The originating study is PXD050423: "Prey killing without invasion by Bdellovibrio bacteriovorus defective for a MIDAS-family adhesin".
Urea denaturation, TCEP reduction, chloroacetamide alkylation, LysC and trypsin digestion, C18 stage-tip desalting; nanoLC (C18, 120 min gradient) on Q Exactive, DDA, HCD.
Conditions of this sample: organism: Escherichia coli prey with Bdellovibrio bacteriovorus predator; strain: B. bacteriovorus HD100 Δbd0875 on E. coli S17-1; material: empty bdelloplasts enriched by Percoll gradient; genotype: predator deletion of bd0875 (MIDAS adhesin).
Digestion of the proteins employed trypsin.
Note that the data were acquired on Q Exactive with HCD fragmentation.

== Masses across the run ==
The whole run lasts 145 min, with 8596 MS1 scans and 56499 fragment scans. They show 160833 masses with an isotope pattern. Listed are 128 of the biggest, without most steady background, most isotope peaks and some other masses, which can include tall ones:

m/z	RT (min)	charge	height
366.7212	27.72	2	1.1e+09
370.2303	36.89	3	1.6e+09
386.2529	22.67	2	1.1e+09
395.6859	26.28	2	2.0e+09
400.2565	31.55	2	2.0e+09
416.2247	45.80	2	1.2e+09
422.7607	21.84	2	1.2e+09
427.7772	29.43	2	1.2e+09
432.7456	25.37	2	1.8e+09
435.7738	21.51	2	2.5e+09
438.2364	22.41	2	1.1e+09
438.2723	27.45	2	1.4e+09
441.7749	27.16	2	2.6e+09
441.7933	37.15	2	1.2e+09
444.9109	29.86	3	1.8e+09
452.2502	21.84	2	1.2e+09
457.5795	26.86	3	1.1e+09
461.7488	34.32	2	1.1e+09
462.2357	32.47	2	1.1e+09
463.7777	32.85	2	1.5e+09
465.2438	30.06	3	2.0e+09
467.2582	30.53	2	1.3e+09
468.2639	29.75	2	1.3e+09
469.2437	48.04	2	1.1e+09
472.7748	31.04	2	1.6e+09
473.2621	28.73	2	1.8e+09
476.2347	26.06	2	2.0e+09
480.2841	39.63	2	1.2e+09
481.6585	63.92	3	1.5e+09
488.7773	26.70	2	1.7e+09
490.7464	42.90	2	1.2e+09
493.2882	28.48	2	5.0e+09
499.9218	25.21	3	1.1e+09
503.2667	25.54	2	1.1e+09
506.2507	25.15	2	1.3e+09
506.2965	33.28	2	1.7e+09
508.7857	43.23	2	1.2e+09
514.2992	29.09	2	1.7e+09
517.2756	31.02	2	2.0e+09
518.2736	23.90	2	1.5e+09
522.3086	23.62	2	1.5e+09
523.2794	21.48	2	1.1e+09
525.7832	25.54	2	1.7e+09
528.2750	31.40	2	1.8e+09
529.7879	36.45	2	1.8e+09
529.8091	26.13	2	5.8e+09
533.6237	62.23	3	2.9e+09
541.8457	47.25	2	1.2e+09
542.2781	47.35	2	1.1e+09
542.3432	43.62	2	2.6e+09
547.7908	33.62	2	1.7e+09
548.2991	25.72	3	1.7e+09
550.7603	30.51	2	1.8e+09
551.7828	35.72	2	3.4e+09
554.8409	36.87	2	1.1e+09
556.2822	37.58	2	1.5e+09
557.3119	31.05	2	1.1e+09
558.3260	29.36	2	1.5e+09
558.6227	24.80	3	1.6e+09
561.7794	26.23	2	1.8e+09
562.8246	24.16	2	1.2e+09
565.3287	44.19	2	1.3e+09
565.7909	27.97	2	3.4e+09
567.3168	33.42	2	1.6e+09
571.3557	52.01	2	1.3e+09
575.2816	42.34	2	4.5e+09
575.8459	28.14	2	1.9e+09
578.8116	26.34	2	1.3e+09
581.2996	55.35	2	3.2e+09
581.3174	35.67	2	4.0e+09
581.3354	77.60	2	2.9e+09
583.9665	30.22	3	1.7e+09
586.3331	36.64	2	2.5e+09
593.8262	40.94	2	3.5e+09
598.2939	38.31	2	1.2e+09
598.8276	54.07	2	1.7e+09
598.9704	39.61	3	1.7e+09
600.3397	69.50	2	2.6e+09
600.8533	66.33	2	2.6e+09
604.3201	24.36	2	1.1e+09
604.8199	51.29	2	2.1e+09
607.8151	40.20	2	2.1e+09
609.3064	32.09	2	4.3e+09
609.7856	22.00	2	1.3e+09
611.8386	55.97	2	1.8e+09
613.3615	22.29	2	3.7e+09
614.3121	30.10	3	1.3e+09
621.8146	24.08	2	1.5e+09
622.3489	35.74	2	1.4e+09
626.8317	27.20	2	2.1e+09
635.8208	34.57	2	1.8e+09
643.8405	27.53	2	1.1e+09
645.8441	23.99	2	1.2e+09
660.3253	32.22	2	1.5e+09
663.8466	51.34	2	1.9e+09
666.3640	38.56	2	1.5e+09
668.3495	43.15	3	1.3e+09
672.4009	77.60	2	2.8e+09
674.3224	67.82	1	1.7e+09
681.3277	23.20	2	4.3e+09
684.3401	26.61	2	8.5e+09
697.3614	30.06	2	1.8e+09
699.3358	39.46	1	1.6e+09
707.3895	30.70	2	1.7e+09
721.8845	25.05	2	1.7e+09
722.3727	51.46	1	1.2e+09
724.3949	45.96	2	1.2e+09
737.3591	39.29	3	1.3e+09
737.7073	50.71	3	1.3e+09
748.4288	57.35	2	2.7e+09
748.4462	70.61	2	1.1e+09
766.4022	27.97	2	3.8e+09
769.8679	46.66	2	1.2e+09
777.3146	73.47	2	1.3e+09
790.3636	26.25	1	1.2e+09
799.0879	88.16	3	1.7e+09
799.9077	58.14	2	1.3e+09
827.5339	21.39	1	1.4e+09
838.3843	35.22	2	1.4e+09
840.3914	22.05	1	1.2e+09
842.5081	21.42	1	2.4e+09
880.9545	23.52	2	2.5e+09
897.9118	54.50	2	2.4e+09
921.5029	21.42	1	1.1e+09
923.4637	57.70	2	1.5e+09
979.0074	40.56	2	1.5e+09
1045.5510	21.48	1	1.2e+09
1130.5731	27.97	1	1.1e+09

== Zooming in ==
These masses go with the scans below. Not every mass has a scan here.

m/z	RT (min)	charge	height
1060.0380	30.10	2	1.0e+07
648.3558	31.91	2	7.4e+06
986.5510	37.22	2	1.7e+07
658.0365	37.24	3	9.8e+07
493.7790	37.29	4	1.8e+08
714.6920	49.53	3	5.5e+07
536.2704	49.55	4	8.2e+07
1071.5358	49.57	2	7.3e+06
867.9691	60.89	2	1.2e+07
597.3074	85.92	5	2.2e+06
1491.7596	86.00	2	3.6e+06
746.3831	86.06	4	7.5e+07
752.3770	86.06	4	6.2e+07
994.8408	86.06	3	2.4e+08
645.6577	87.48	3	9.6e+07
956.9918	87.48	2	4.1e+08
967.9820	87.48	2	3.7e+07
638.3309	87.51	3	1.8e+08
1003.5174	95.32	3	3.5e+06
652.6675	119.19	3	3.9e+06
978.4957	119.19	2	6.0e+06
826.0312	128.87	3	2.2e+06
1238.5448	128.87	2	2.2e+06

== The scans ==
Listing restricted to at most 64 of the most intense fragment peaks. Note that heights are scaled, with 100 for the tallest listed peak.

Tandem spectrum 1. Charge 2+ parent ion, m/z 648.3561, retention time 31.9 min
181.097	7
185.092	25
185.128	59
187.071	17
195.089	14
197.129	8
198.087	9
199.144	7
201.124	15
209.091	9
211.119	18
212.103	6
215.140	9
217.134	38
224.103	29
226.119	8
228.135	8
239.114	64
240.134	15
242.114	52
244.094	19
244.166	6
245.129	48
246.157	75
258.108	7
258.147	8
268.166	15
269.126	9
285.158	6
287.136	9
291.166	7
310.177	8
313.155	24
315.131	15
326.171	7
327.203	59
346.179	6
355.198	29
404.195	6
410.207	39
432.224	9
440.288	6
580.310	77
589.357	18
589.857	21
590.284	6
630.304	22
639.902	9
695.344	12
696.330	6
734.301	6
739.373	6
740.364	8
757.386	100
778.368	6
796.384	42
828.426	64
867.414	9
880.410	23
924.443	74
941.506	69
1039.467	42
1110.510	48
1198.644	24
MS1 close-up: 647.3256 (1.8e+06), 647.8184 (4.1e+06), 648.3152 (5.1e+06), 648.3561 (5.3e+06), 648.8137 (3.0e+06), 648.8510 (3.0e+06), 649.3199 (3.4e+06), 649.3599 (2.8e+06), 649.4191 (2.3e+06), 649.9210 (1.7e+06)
Labelled peaks: 246.157 (y2), 432.224 (y4), 757.386 (y7), 828.426 (y8), 941.506 (y9), 1198.644 (y12), 185.092 (b2), 242.114 (b3), 355.198 (b4), 739.373 (y7-H2O), 740.364 (y7-NH3), 224.103 (b3-H2O), 327.203 (a4), 240.134 (int SGI-H2O), 258.108 (int ADA), 258.147 (int SGI), 268.166 (int APV), 326.171 (int PVE)
ID: PSGILAPVEADAR
Confidence: 0.90
Close rivals: n/a

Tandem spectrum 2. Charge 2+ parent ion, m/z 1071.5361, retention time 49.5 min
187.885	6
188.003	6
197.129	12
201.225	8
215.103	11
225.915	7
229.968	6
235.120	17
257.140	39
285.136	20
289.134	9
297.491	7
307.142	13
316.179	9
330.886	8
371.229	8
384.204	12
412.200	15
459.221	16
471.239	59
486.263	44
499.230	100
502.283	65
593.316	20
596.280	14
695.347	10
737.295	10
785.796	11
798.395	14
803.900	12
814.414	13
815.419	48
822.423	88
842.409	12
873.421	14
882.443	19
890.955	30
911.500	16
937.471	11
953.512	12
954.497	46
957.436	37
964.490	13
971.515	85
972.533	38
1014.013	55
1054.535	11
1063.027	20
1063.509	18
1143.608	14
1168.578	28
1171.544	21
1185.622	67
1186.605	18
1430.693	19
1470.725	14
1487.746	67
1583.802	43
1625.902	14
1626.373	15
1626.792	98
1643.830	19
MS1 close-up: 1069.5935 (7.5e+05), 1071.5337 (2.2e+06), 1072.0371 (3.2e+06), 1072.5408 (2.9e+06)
Labelled peaks: 502.283 (y4), 971.515 (y8), 1185.622 (y10), 593.316 (y10++), 1643.830 (y14), 822.423 (y14++), 890.955 (y15++), 964.490 (y16++), 1014.013 (y17++), 215.103 (b2), 499.230 (b4), 596.280 (b5), 695.347 (b6), 842.409 (b7), 957.436 (b8), 1171.544 (b10), 289.134 (y2-NH3), 954.497 (y8-NH3), 1168.578 (y10-NH3), 1430.693 (y12-NH3), 1626.792 (y14-NH3), 882.443 (y15-NH3++), 471.239 (a4), 1063.027 (precursor-NH3++), 197.129 (int PV), 235.120 (int HP), 257.140 (int FH-CO), 285.136 (int FH), 384.204 (int VFH), 459.221 (int PVFD)
ID: DVFHPVFDVDQQGRPVMR
Confidence: 0.99
Close rivals: n/a

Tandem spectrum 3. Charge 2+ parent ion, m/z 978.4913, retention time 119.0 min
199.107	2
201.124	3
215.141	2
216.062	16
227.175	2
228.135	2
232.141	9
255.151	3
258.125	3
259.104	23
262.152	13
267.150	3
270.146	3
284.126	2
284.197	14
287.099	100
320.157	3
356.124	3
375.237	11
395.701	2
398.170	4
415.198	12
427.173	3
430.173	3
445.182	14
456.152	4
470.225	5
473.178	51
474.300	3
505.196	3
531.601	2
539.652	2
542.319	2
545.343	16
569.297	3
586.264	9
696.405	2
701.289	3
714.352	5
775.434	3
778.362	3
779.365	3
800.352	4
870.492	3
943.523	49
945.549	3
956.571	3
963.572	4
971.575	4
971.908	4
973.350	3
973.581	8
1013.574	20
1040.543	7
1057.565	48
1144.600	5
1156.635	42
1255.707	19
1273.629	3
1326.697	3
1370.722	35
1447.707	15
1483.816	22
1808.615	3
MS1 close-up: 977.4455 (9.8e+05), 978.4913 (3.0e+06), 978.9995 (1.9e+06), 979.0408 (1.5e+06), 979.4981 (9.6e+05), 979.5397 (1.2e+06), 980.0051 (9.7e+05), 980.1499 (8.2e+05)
Labelled peaks: 262.152 (y2), 375.237 (y3), 474.300 (y4), 545.343 (y5), 775.434 (y7), 943.523 (y9), 1057.565 (y10), 1156.635 (y11), 1255.707 (y12), 1370.722 (y13), 1483.816 (y14), 216.062 (b2), 287.099 (b3), 473.178 (b4), 586.264 (b5), 701.289 (b6), 800.352 (b7), 1040.543 (y10-NH3), 259.104 (a3), 445.182 (a4), 201.124 (int IS), 258.125 (int AW), 270.146 (int PAT), 284.197 (int AVI), 415.198 (int WID), 470.225 (int PATEA), 569.297 (int PATEAV)
ID: [+43.0058]-GDAWIDVVNPATEAVISR
Confidence: 0.85
Close rivals: n/a

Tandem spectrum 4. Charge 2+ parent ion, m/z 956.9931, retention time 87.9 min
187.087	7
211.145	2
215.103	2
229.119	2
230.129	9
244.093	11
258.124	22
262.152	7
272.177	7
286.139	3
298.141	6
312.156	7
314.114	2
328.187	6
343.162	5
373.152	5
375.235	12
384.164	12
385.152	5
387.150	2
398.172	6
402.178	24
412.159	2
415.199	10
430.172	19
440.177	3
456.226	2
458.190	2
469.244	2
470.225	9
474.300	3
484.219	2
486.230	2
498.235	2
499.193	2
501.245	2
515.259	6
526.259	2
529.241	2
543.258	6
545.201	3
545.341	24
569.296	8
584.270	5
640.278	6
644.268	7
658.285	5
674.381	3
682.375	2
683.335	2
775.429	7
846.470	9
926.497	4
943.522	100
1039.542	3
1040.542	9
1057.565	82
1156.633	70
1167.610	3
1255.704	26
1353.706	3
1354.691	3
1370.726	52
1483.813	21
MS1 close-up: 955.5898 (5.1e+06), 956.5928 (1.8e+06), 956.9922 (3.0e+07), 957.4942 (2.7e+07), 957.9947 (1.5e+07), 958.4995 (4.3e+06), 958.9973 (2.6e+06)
Relative to scan 3, the neutral mass is about 43.00 Da lighter. The peaks in common include that scan's y5, y7, y9, y10, y11, y12, y13 and y14. Moved by the same mass: that scan's b4 to 430.172, b5 to 543.258, b6 to 658.285.
Labelled peaks: 262.152 (y2), 375.235 (y3), 474.300 (y4), 545.341 (y5), 674.381 (y6), 775.429 (y7), 846.470 (y8), 943.522 (y9), 1057.565 (y10), 1156.633 (y11), 1255.704 (y12), 1370.726 (y13), 1483.813 (y14), 244.093 (b3), 430.172 (b4), 543.258 (b5), 658.285 (b6), 926.497 (y9-NH3), 1040.542 (y10-NH3), 1353.706 (y13-NH3), 412.159 (b4-H2O), 640.278 (b6-H2O), 402.178 (a4), 515.259 (a5), 215.103 (int DV), 229.119 (int ID), 230.129 (int AW-CO), 258.124 (int AW), 328.187 (int IDV), 373.152 (int DAW), 415.199 (int WID), 470.225 (int PATEA), 569.296 (int PATEAV)
ID: GDAWIDVVNPATEAVISR
Confidence: 0.99
Close rivals: n/a

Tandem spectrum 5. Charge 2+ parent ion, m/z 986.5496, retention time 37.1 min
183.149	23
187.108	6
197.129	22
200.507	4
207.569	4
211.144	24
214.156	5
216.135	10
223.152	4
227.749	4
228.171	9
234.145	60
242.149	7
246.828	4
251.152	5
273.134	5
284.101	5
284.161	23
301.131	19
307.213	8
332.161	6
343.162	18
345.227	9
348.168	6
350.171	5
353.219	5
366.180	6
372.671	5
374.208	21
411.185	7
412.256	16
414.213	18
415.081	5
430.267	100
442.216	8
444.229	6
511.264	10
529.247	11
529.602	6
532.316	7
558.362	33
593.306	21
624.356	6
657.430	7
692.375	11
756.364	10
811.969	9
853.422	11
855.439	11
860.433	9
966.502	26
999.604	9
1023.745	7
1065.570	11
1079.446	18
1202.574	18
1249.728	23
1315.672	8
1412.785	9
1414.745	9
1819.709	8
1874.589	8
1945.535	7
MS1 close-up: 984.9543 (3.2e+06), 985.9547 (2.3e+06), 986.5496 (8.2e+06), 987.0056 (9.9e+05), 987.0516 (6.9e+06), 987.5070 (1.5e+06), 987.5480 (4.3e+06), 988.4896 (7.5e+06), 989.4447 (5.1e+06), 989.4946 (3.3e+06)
Labelled peaks: 234.145 (y2), 430.267 (y4), 558.362 (y5), 657.430 (y6), 1249.728 (y11), 1412.785 (y12), 811.969 (y14++), 187.108 (b2), 350.171 (b3), 860.433 (b7), 1202.574 (b10), 1315.672 (b11), 1414.745 (b12), 216.135 (y2-H2O), 412.256 (y4-H2O), 332.161 (b3-H2O), 183.149 (int PI-CO), 197.129 (int PV), 211.144 (int PI), 228.171 (int VK), 251.152 (int HI), 273.134 (int YH-CO), 284.161 (int PVS), 301.131 (int YH), 343.162 (int IDN), 366.180 (int HID), 374.208 (int YPI), 414.213 (int IYH), 511.264 (int PIYH), 624.356 (int PIYHI)
ID: VSYPIYHIDNIVKPVSK
Confidence: 0.99
Close rivals: n/a

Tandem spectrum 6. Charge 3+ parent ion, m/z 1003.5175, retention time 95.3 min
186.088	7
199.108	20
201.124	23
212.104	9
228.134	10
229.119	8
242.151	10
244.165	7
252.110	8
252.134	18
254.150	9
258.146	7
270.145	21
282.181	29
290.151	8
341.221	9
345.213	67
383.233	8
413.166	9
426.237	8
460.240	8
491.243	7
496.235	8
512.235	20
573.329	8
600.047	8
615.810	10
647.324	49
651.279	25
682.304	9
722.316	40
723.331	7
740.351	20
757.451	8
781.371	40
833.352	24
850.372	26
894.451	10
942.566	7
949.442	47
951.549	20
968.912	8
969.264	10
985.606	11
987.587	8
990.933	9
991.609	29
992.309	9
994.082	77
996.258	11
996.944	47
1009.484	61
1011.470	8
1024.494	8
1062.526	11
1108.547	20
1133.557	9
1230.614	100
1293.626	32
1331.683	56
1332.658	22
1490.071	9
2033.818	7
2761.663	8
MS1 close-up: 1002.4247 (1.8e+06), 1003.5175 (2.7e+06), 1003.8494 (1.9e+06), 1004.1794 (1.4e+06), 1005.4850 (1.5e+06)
Labelled peaks: 491.243 (y4), 651.279 (y5), 722.316 (y6), 850.372 (y7), 949.442 (y8), 1062.526 (y9), 1133.557 (y10), 1230.614 (y11), 615.810 (y11++), 1331.683 (y12), 270.145 (b2), 496.235 (b4), 682.304 (b6), 781.371 (b7), 894.451 (b8), 1009.484 (b9), 1108.547 (b10), 1293.626 (b12), 647.324 (b12++), 833.352 (y7-NH3), 252.134 (b2-H2O), 242.151 (a2), 186.088 (int QG), 199.108 (int TP), 201.124 (int TV), 228.134 (int VQ), 229.119 (int LD), 282.181 (int PAI), 413.166 (int PEDA), 512.235 (int PEDAV)
ID: [+26.0157]-DKPEDAVLDVQGIATVTPAIVQAC[+57.0215]TQDK
Confidence: 0.85
Close rivals: n/a

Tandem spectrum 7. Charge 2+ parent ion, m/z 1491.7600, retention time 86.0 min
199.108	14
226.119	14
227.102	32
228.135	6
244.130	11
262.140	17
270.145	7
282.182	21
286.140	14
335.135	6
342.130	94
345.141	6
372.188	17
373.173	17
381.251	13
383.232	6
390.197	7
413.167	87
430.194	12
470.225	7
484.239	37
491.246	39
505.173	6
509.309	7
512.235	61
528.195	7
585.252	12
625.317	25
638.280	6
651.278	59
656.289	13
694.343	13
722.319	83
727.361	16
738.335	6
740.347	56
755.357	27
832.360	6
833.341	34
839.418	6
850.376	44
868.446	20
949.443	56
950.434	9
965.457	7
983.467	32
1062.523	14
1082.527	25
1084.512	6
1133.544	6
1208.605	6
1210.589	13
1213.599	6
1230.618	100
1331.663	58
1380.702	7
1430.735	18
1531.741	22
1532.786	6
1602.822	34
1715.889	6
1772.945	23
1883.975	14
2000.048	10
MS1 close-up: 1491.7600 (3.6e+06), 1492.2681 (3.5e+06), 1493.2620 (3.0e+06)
Relative to scan 6, this peptide measures about 26.03 Da lighter. The peaks in common include scan 6's y4, y5, y6, y7, y8, y9, y11 and y12. Moved by the same mass: that scan's b6 to 656.289, b7 to 755.357, b8 to 868.446, b9 to 983.467, b10 to 1082.527.
Labelled peaks: 262.140 (y2), 390.197 (y3), 491.246 (y4), 651.278 (y5), 722.319 (y6), 850.376 (y7), 949.443 (y8), 1062.523 (y9), 1230.618 (y11), 1331.663 (y12), 1430.735 (y13), 1602.822 (y15), 1715.889 (y16), 2000.048 (y19), 244.130 (b2), 470.225 (b4), 585.252 (b5), 656.289 (b6), 755.357 (b7), 868.446 (b8), 983.467 (b9), 1082.527 (b10), 1210.589 (b11), 1380.702 (b13), 372.188 (y3-H2O), 373.173 (y3-NH3), 832.360 (y7-H2O), 833.341 (y7-NH3), 1213.599 (y11-NH3), 1883.975 (y18-NH3), 226.119 (b2-H2O), 227.102 (b2-NH3), 638.280 (b6-H2O), 738.335 (b7-NH3), 965.457 (b9-H2O), 727.361 (a7), 199.108 (int TP), 228.135 (int VQ), 270.145 (int TPA), 282.182 (int PAI), 286.140 (int DAV), 342.130 (int PED), 345.141 (int TQD), 381.251 (int PAIV), 383.232 (int TPAI), 413.167 (int PEDA), 505.173 (int C[+57.0215]TQD), 509.309 (int PAIVQ), 512.235 (int PEDAV), 625.317 (int PEDAVL)
ID: DKPEDAVLDVQGIATVTPAIVQAC[+57.0215]TQDK
Confidence: 0.99
Close rivals: n/a

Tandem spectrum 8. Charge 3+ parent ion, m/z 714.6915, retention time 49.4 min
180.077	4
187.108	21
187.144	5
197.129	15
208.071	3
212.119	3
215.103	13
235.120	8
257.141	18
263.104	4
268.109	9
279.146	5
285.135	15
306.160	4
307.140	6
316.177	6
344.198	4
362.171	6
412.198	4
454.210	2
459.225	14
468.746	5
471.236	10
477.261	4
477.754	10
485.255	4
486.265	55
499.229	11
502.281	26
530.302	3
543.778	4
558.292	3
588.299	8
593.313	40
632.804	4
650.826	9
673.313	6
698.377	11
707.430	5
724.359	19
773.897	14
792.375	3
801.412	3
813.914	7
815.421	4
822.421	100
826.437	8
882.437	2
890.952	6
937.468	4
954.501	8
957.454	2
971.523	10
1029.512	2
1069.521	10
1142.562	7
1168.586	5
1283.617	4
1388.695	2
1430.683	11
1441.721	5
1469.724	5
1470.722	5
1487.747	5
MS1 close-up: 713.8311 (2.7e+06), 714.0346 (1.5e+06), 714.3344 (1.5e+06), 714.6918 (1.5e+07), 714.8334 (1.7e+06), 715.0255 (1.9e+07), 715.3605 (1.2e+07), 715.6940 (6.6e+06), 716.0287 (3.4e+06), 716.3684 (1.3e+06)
The same neutral mass as scan 2, at another charge and at about the same time. Recurring here: scan 2's b2, b4, b8, y4, y8, y10++, y14++ and y15++.
Labelled peaks: 306.160 (y2), 502.281 (y4), 971.523 (y8), 486.265 (y8++), 543.778 (y9++), 593.313 (y10++), 650.826 (y11++), 724.359 (y12++), 773.897 (y13++), 822.421 (y14++), 890.952 (y15++), 215.103 (b2), 362.171 (b3), 499.229 (b4), 957.454 (b8), 485.255 (y4-NH3), 698.377 (y6-NH3), 826.437 (y7-NH3), 954.501 (y8-NH3), 477.754 (y8-NH3++), 1069.521 (y9-NH3), 1168.586 (y10-NH3), 1283.617 (y11-NH3), 1430.683 (y12-NH3), 813.914 (y14-NH3++), 882.437 (y15-NH3++), 187.108 (a2), 471.236 (a4), 197.129 (int PV), 235.120 (int HP), 257.141 (int FH-CO), 263.104 (int FD), 285.135 (int FH), 344.198 (int PVF), 459.225 (int PVFD), 558.292 (int PVFDV)
ID: DVFHPVFDVDQQGRPVMR
Confidence: 0.99
Close rivals: n/a

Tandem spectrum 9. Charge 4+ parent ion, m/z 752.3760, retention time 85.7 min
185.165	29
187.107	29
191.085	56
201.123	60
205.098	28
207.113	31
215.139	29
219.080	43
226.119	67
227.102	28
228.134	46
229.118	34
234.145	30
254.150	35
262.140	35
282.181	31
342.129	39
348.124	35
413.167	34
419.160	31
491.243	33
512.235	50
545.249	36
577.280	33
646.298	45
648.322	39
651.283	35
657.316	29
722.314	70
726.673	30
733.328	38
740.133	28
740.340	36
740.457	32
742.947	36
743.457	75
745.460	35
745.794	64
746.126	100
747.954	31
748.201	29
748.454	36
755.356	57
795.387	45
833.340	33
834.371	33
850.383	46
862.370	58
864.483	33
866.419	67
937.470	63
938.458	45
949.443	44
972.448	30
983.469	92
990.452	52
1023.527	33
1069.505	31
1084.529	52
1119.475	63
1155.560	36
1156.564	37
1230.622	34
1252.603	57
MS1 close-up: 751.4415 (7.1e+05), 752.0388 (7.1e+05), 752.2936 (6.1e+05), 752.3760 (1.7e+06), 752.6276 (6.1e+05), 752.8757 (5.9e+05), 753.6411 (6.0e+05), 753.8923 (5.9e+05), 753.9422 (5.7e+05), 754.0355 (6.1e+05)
Labelled peaks: 262.140 (y2), 491.243 (y4), 651.283 (y5), 722.314 (y6), 850.383 (y7), 949.443 (y8), 1230.622 (y11), 755.356 (b7), 646.298 (b12++), 937.470 (b18++), 833.340 (y7-NH3), 226.119 (b2-H2O), 227.102 (b2-NH3), 282.181 (int PAI), 342.129 (int PED), 413.167 (int PEDA), 512.235 (int PEDAV)
ID: DKPEDAVLDVQGIATVTPAIVQAC[+57.0215]TQDK with an aluminium ion in place of three protons (+23.958 Da) (unlocalised)
Confidence: 0.40
Close rivals: n/a

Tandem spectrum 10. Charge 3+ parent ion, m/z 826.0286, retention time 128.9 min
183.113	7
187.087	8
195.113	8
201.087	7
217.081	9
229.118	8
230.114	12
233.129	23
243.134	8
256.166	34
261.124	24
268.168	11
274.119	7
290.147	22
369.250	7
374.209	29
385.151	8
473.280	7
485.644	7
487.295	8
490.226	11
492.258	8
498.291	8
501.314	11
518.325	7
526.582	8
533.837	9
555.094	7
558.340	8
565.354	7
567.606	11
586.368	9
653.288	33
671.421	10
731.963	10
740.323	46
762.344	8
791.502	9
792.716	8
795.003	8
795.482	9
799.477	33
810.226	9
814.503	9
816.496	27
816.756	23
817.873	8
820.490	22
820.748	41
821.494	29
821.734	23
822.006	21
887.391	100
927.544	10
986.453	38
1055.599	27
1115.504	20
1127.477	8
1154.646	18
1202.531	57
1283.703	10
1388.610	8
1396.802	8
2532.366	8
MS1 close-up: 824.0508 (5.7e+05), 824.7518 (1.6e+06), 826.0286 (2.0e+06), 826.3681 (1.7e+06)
Labelled peaks: 290.147 (y2), 490.226 (y4), 653.288 (y5), 740.323 (y6), 887.391 (y7), 986.453 (y8), 1115.504 (y9), 1202.531 (y10), 1388.610 (y11), 230.114 (b2)
ID: TQSWQEAAWWSEVFSYAEDR
Confidence: 0.90
Close rivals: n/a

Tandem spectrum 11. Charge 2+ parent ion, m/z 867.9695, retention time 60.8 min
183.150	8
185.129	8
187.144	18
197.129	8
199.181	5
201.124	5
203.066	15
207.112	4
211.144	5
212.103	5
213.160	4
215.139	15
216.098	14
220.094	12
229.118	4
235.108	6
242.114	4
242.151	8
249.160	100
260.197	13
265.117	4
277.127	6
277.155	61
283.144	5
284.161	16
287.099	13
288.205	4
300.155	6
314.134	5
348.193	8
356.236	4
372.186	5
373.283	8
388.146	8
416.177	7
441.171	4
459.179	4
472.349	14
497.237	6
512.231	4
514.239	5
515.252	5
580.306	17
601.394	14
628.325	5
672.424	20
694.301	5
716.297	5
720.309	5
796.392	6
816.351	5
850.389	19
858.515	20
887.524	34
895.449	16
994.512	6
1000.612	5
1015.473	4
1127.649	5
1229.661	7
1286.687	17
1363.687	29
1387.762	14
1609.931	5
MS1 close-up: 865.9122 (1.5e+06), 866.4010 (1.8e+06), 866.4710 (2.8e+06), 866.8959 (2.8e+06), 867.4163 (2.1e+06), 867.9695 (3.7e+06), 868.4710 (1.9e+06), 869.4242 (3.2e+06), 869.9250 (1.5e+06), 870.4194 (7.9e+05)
Labelled peaks: 260.197 (y2), 373.283 (y3), 472.349 (y4), 601.394 (y5), 672.424 (y6), 887.524 (y8), 1000.612 (y9), 1229.661 (y12), 1286.687 (y13), 1387.762 (y14), 277.155 (b2), 348.193 (b3), 249.160 (a2), 185.129 (int LA), 201.124 (int IS), 213.160 (int VL), 216.098 (int SQ), 229.118 (int DI), 287.099 (int GGGD), 300.155 (int AEV), 416.177 (int SQAE)
ID: YLATGGGDISQAEVLLK
Confidence: 0.99
Close rivals: n/a

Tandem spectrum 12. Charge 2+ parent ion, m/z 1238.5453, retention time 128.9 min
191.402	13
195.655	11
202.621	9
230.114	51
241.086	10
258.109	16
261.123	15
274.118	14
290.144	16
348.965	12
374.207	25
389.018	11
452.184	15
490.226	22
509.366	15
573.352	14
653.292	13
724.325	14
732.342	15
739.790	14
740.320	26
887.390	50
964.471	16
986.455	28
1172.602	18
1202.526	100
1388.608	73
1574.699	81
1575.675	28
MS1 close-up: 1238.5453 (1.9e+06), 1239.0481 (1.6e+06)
The same neutral mass as scan 10, in a different charge state and at about the same time. Shared peaks include that scan's y2, y4, y5, y6, y7, y8, y10 and y11.
Labelled peaks: 290.144 (y2), 490.226 (y4), 653.292 (y5), 740.320 (y6), 887.390 (y7), 986.455 (y8), 1202.526 (y10), 1388.608 (y11), 1574.699 (y12), 230.114 (b2), 258.109 (int QE), 274.118 (int SW)
ID: TQSWQEAAWWSEVFSYAEDR
Confidence: 0.99
Close rivals: n/a

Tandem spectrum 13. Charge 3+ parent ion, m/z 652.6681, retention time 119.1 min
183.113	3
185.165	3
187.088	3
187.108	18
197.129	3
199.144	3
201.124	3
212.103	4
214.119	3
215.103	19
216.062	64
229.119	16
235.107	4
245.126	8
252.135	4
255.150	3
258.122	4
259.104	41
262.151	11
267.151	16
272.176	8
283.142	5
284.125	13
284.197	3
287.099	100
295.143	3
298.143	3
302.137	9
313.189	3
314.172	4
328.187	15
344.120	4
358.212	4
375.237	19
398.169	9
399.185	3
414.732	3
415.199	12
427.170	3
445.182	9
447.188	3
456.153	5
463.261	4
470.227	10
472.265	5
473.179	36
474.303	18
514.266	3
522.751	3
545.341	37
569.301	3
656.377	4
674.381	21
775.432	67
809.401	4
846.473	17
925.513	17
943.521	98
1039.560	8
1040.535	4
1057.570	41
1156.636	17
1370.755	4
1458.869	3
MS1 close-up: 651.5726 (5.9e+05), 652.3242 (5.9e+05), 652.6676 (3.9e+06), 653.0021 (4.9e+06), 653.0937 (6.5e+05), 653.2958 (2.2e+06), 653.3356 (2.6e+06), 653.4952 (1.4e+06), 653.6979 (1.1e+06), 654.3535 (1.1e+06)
Same neutral mass as scan 3, in a different charge state and at about the same time. The peaks in common include scan 3's y2, y3, y4, y5, y7, y9, y10 and y11.
Labelled peaks: 262.151 (y2), 375.237 (y3), 474.303 (y4), 545.341 (y5), 674.381 (y6), 775.432 (y7), 846.473 (y8), 943.521 (y9), 472.265 (y9++), 1057.570 (y10), 1156.636 (y11), 216.062 (b2), 287.099 (b3), 473.179 (b4), 245.126 (y2-NH3), 358.212 (y3-NH3), 656.377 (y6-H2O), 414.732 (y8-H2O++), 925.513 (y9-H2O), 463.261 (y9-H2O++), 1039.560 (y10-H2O), 1040.535 (y10-NH3), 259.104 (a3), 445.182 (a4), 183.113 (int IS-H2O), 187.108 (int DV-CO), 199.144 (int VV), 201.124 (int IS), 212.103 (int NP), 214.119 (int VN), 215.103 (int DV), 229.119 (int ID), 258.122 (int AW), 283.142 (int NPA), 284.125 (int ATE-H2O), 284.197 (int AVI), 302.137 (int ATE), 313.189 (int VVN), 314.172 (int DVV), 328.187 (int IDV), 399.185 (int PATE), 415.199 (int WID), 470.227 (int PATEA), 514.266 (int WIDV)
ID: [+43.0058]-GDAWIDVVNPATEAVISR
Confidence: 0.90
Close rivals: n/a

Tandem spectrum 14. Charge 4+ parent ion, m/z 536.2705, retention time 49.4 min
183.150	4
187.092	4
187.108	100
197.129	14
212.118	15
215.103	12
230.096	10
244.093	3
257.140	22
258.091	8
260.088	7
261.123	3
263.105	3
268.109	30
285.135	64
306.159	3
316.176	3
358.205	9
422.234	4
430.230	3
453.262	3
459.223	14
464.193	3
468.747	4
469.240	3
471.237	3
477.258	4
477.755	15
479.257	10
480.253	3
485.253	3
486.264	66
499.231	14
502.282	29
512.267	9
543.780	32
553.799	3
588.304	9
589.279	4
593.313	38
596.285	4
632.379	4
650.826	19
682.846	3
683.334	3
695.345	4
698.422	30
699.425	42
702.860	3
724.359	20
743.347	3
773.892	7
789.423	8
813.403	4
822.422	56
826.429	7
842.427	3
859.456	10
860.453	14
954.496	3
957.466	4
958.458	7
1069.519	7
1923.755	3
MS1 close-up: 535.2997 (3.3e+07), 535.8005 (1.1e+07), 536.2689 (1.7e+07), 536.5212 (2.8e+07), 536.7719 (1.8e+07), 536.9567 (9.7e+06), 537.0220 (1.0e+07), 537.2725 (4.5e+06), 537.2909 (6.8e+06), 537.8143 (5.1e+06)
The same neutral mass as scan 8, in a different charge state and at about the same time. Recurring here: that scan's y4, y8++, y9++, y10++, y11++, y12++, y13++ and y14++.
Labelled peaks: 306.159 (y2), 502.282 (y4), 358.205 (y6++), 422.234 (y7++), 486.264 (y8++), 543.780 (y9++), 593.313 (y10++), 650.826 (y11++), 724.359 (y12++), 773.892 (y13++), 822.422 (y14++), 215.103 (b2), 499.231 (b4), 596.285 (b5), 695.345 (b6), 842.427 (b7), 485.253 (y4-NH3), 826.429 (y7-NH3), 954.496 (y8-NH3), 477.755 (y8-NH3++), 1069.519 (y9-NH3), 187.108 (a2), 471.237 (a4), 197.129 (int PV), 244.093 (int DQ), 257.140 (int FH-CO), 263.105 (int FD), 285.135 (int FH), 459.223 (int PVFD)
ID: DVFHPVFDVDQQGRPVMR
Confidence: 0.99
Close rivals: n/a

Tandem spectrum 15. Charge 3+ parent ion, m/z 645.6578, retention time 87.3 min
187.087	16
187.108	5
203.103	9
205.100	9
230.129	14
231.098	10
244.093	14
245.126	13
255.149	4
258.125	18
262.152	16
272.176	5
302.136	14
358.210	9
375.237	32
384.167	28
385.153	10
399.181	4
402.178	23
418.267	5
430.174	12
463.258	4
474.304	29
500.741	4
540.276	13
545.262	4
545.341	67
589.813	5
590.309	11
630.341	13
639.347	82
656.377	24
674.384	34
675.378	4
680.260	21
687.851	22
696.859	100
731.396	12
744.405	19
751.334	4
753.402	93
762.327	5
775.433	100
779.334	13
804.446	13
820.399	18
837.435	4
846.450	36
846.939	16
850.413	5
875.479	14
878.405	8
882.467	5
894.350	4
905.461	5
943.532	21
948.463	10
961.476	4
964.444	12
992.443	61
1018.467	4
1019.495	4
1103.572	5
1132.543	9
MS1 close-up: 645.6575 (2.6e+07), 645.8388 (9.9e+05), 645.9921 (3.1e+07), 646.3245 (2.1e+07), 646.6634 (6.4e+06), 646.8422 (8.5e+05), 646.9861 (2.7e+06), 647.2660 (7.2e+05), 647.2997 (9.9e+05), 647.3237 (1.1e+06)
Against scan 4, the neutral mass is about 21.98 Da heavier. Shared peaks include scan 4's b4, y2, y3, y4, y5, y6, y7 and y9. Shifted by that mass: that scan's b6 to 680.260.
Labelled peaks: 262.152 (y2), 375.237 (y3), 474.304 (y4), 545.341 (y5), 674.384 (y6), 775.433 (y7), 943.532 (y9), 696.859 (y13++), 753.402 (y14++), 846.450 (y15++), 244.093 (b3), 430.174 (b4), 680.260 (b6), 779.334 (b7), 878.405 (b8), 992.443 (b9), 245.126 (y2-NH3), 358.210 (y3-NH3), 656.377 (y6-H2O), 463.258 (y9-H2O++), 687.851 (y13-H2O++), 744.405 (y14-H2O++), 837.435 (y15-H2O++), 402.178 (a4), 850.413 (a8), 203.103 (int TE-CO), 230.129 (int AW-CO), 231.098 (int TE), 258.125 (int AW), 302.136 (int ATE)
ID: GDAWIDVVNPATEAVISR plus a sodium ion in place of a proton (+21.982 Da), site not determined
Confidence: 0.90
Close rivals: n/a

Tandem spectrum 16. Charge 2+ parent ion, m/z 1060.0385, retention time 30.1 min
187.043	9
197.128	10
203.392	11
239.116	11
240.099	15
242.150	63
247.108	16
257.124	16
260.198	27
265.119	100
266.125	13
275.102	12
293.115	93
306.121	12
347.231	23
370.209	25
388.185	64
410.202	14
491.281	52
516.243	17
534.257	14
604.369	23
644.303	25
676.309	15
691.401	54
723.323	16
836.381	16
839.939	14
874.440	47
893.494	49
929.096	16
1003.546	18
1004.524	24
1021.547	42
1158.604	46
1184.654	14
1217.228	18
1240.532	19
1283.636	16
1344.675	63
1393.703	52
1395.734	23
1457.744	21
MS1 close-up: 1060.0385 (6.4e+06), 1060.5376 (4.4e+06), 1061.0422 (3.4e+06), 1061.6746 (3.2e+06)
Labelled peaks: 260.198 (y2), 347.231 (y3), 491.281 (y5), 604.369 (y6), 691.401 (y7), 893.494 (y9), 1021.547 (y10), 1158.604 (y11), 1344.675 (y13), 1457.744 (y14), 293.115 (b2), 534.257 (b4), 1003.546 (y10-H2O), 1004.524 (y10-NH3), 275.102 (b2-H2O), 388.185 (b3-H2O), 516.243 (b4-H2O), 644.303 (b5-H2O), 265.119 (a2), 242.150 (int LQ), 257.124 (int QQ), 266.125 (int HQ), 370.209 (int LQQ)
ID: EYLQQLGEHQTTSIGSSLK
Confidence: 0.50
Close rivals: EYLQQIGEHQTTSIGSSLK 0.50
These differ only by I and L, which have the same mass.

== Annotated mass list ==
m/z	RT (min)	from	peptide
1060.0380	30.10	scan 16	EYLQQLGEHQTTSIGSSLK (I or L uncertain)
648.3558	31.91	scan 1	PSGILAPVEADAR
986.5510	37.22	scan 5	VSYPIYHIDNIVKPVSK
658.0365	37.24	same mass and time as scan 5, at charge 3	VSYPIYHIDNIVKPVSK
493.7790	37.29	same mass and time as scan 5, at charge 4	VSYPIYHIDNIVKPVSK
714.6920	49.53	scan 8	DVFHPVFDVDQQGRPVMR
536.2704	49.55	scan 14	DVFHPVFDVDQQGRPVMR
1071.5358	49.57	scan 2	DVFHPVFDVDQQGRPVMR
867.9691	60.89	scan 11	YLATGGGDISQAEVLLK
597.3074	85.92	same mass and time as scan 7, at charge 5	DKPEDAVLDVQGIATVTPAIVQAC[+57.0215]TQDK
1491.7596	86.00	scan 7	DKPEDAVLDVQGIATVTPAIVQAC[+57.0215]TQDK
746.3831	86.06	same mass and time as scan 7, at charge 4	DKPEDAVLDVQGIATVTPAIVQAC[+57.0215]TQDK
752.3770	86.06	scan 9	DKPEDAVLDVQGIATVTPAIVQAC[+57.0215]TQDK, carrying an aluminium ion in place of three protons (+23.958 Da) at an undetermined site (only a guess)
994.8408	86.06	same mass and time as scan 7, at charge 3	DKPEDAVLDVQGIATVTPAIVQAC[+57.0215]TQDK
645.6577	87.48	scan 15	GDAWIDVVNPATEAVISR + a sodium ion in place of a proton (+21.982 Da) (site open)
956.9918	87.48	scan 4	GDAWIDVVNPATEAVISR
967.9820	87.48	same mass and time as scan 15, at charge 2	GDAWIDVVNPATEAVISR with a sodium ion in place of a proton (+21.982 Da); the site is not settled
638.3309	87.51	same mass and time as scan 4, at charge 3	GDAWIDVVNPATEAVISR
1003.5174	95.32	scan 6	[+26.0157]-DKPEDAVLDVQGIATVTPAIVQAC[+57.0215]TQDK
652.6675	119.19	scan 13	[+43.0058]-GDAWIDVVNPATEAVISR
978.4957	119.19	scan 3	[+43.0058]-GDAWIDVVNPATEAVISR
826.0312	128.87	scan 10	TQSWQEAAWWSEVFSYAEDR
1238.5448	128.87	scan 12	TQSWQEAAWWSEVFSYAEDR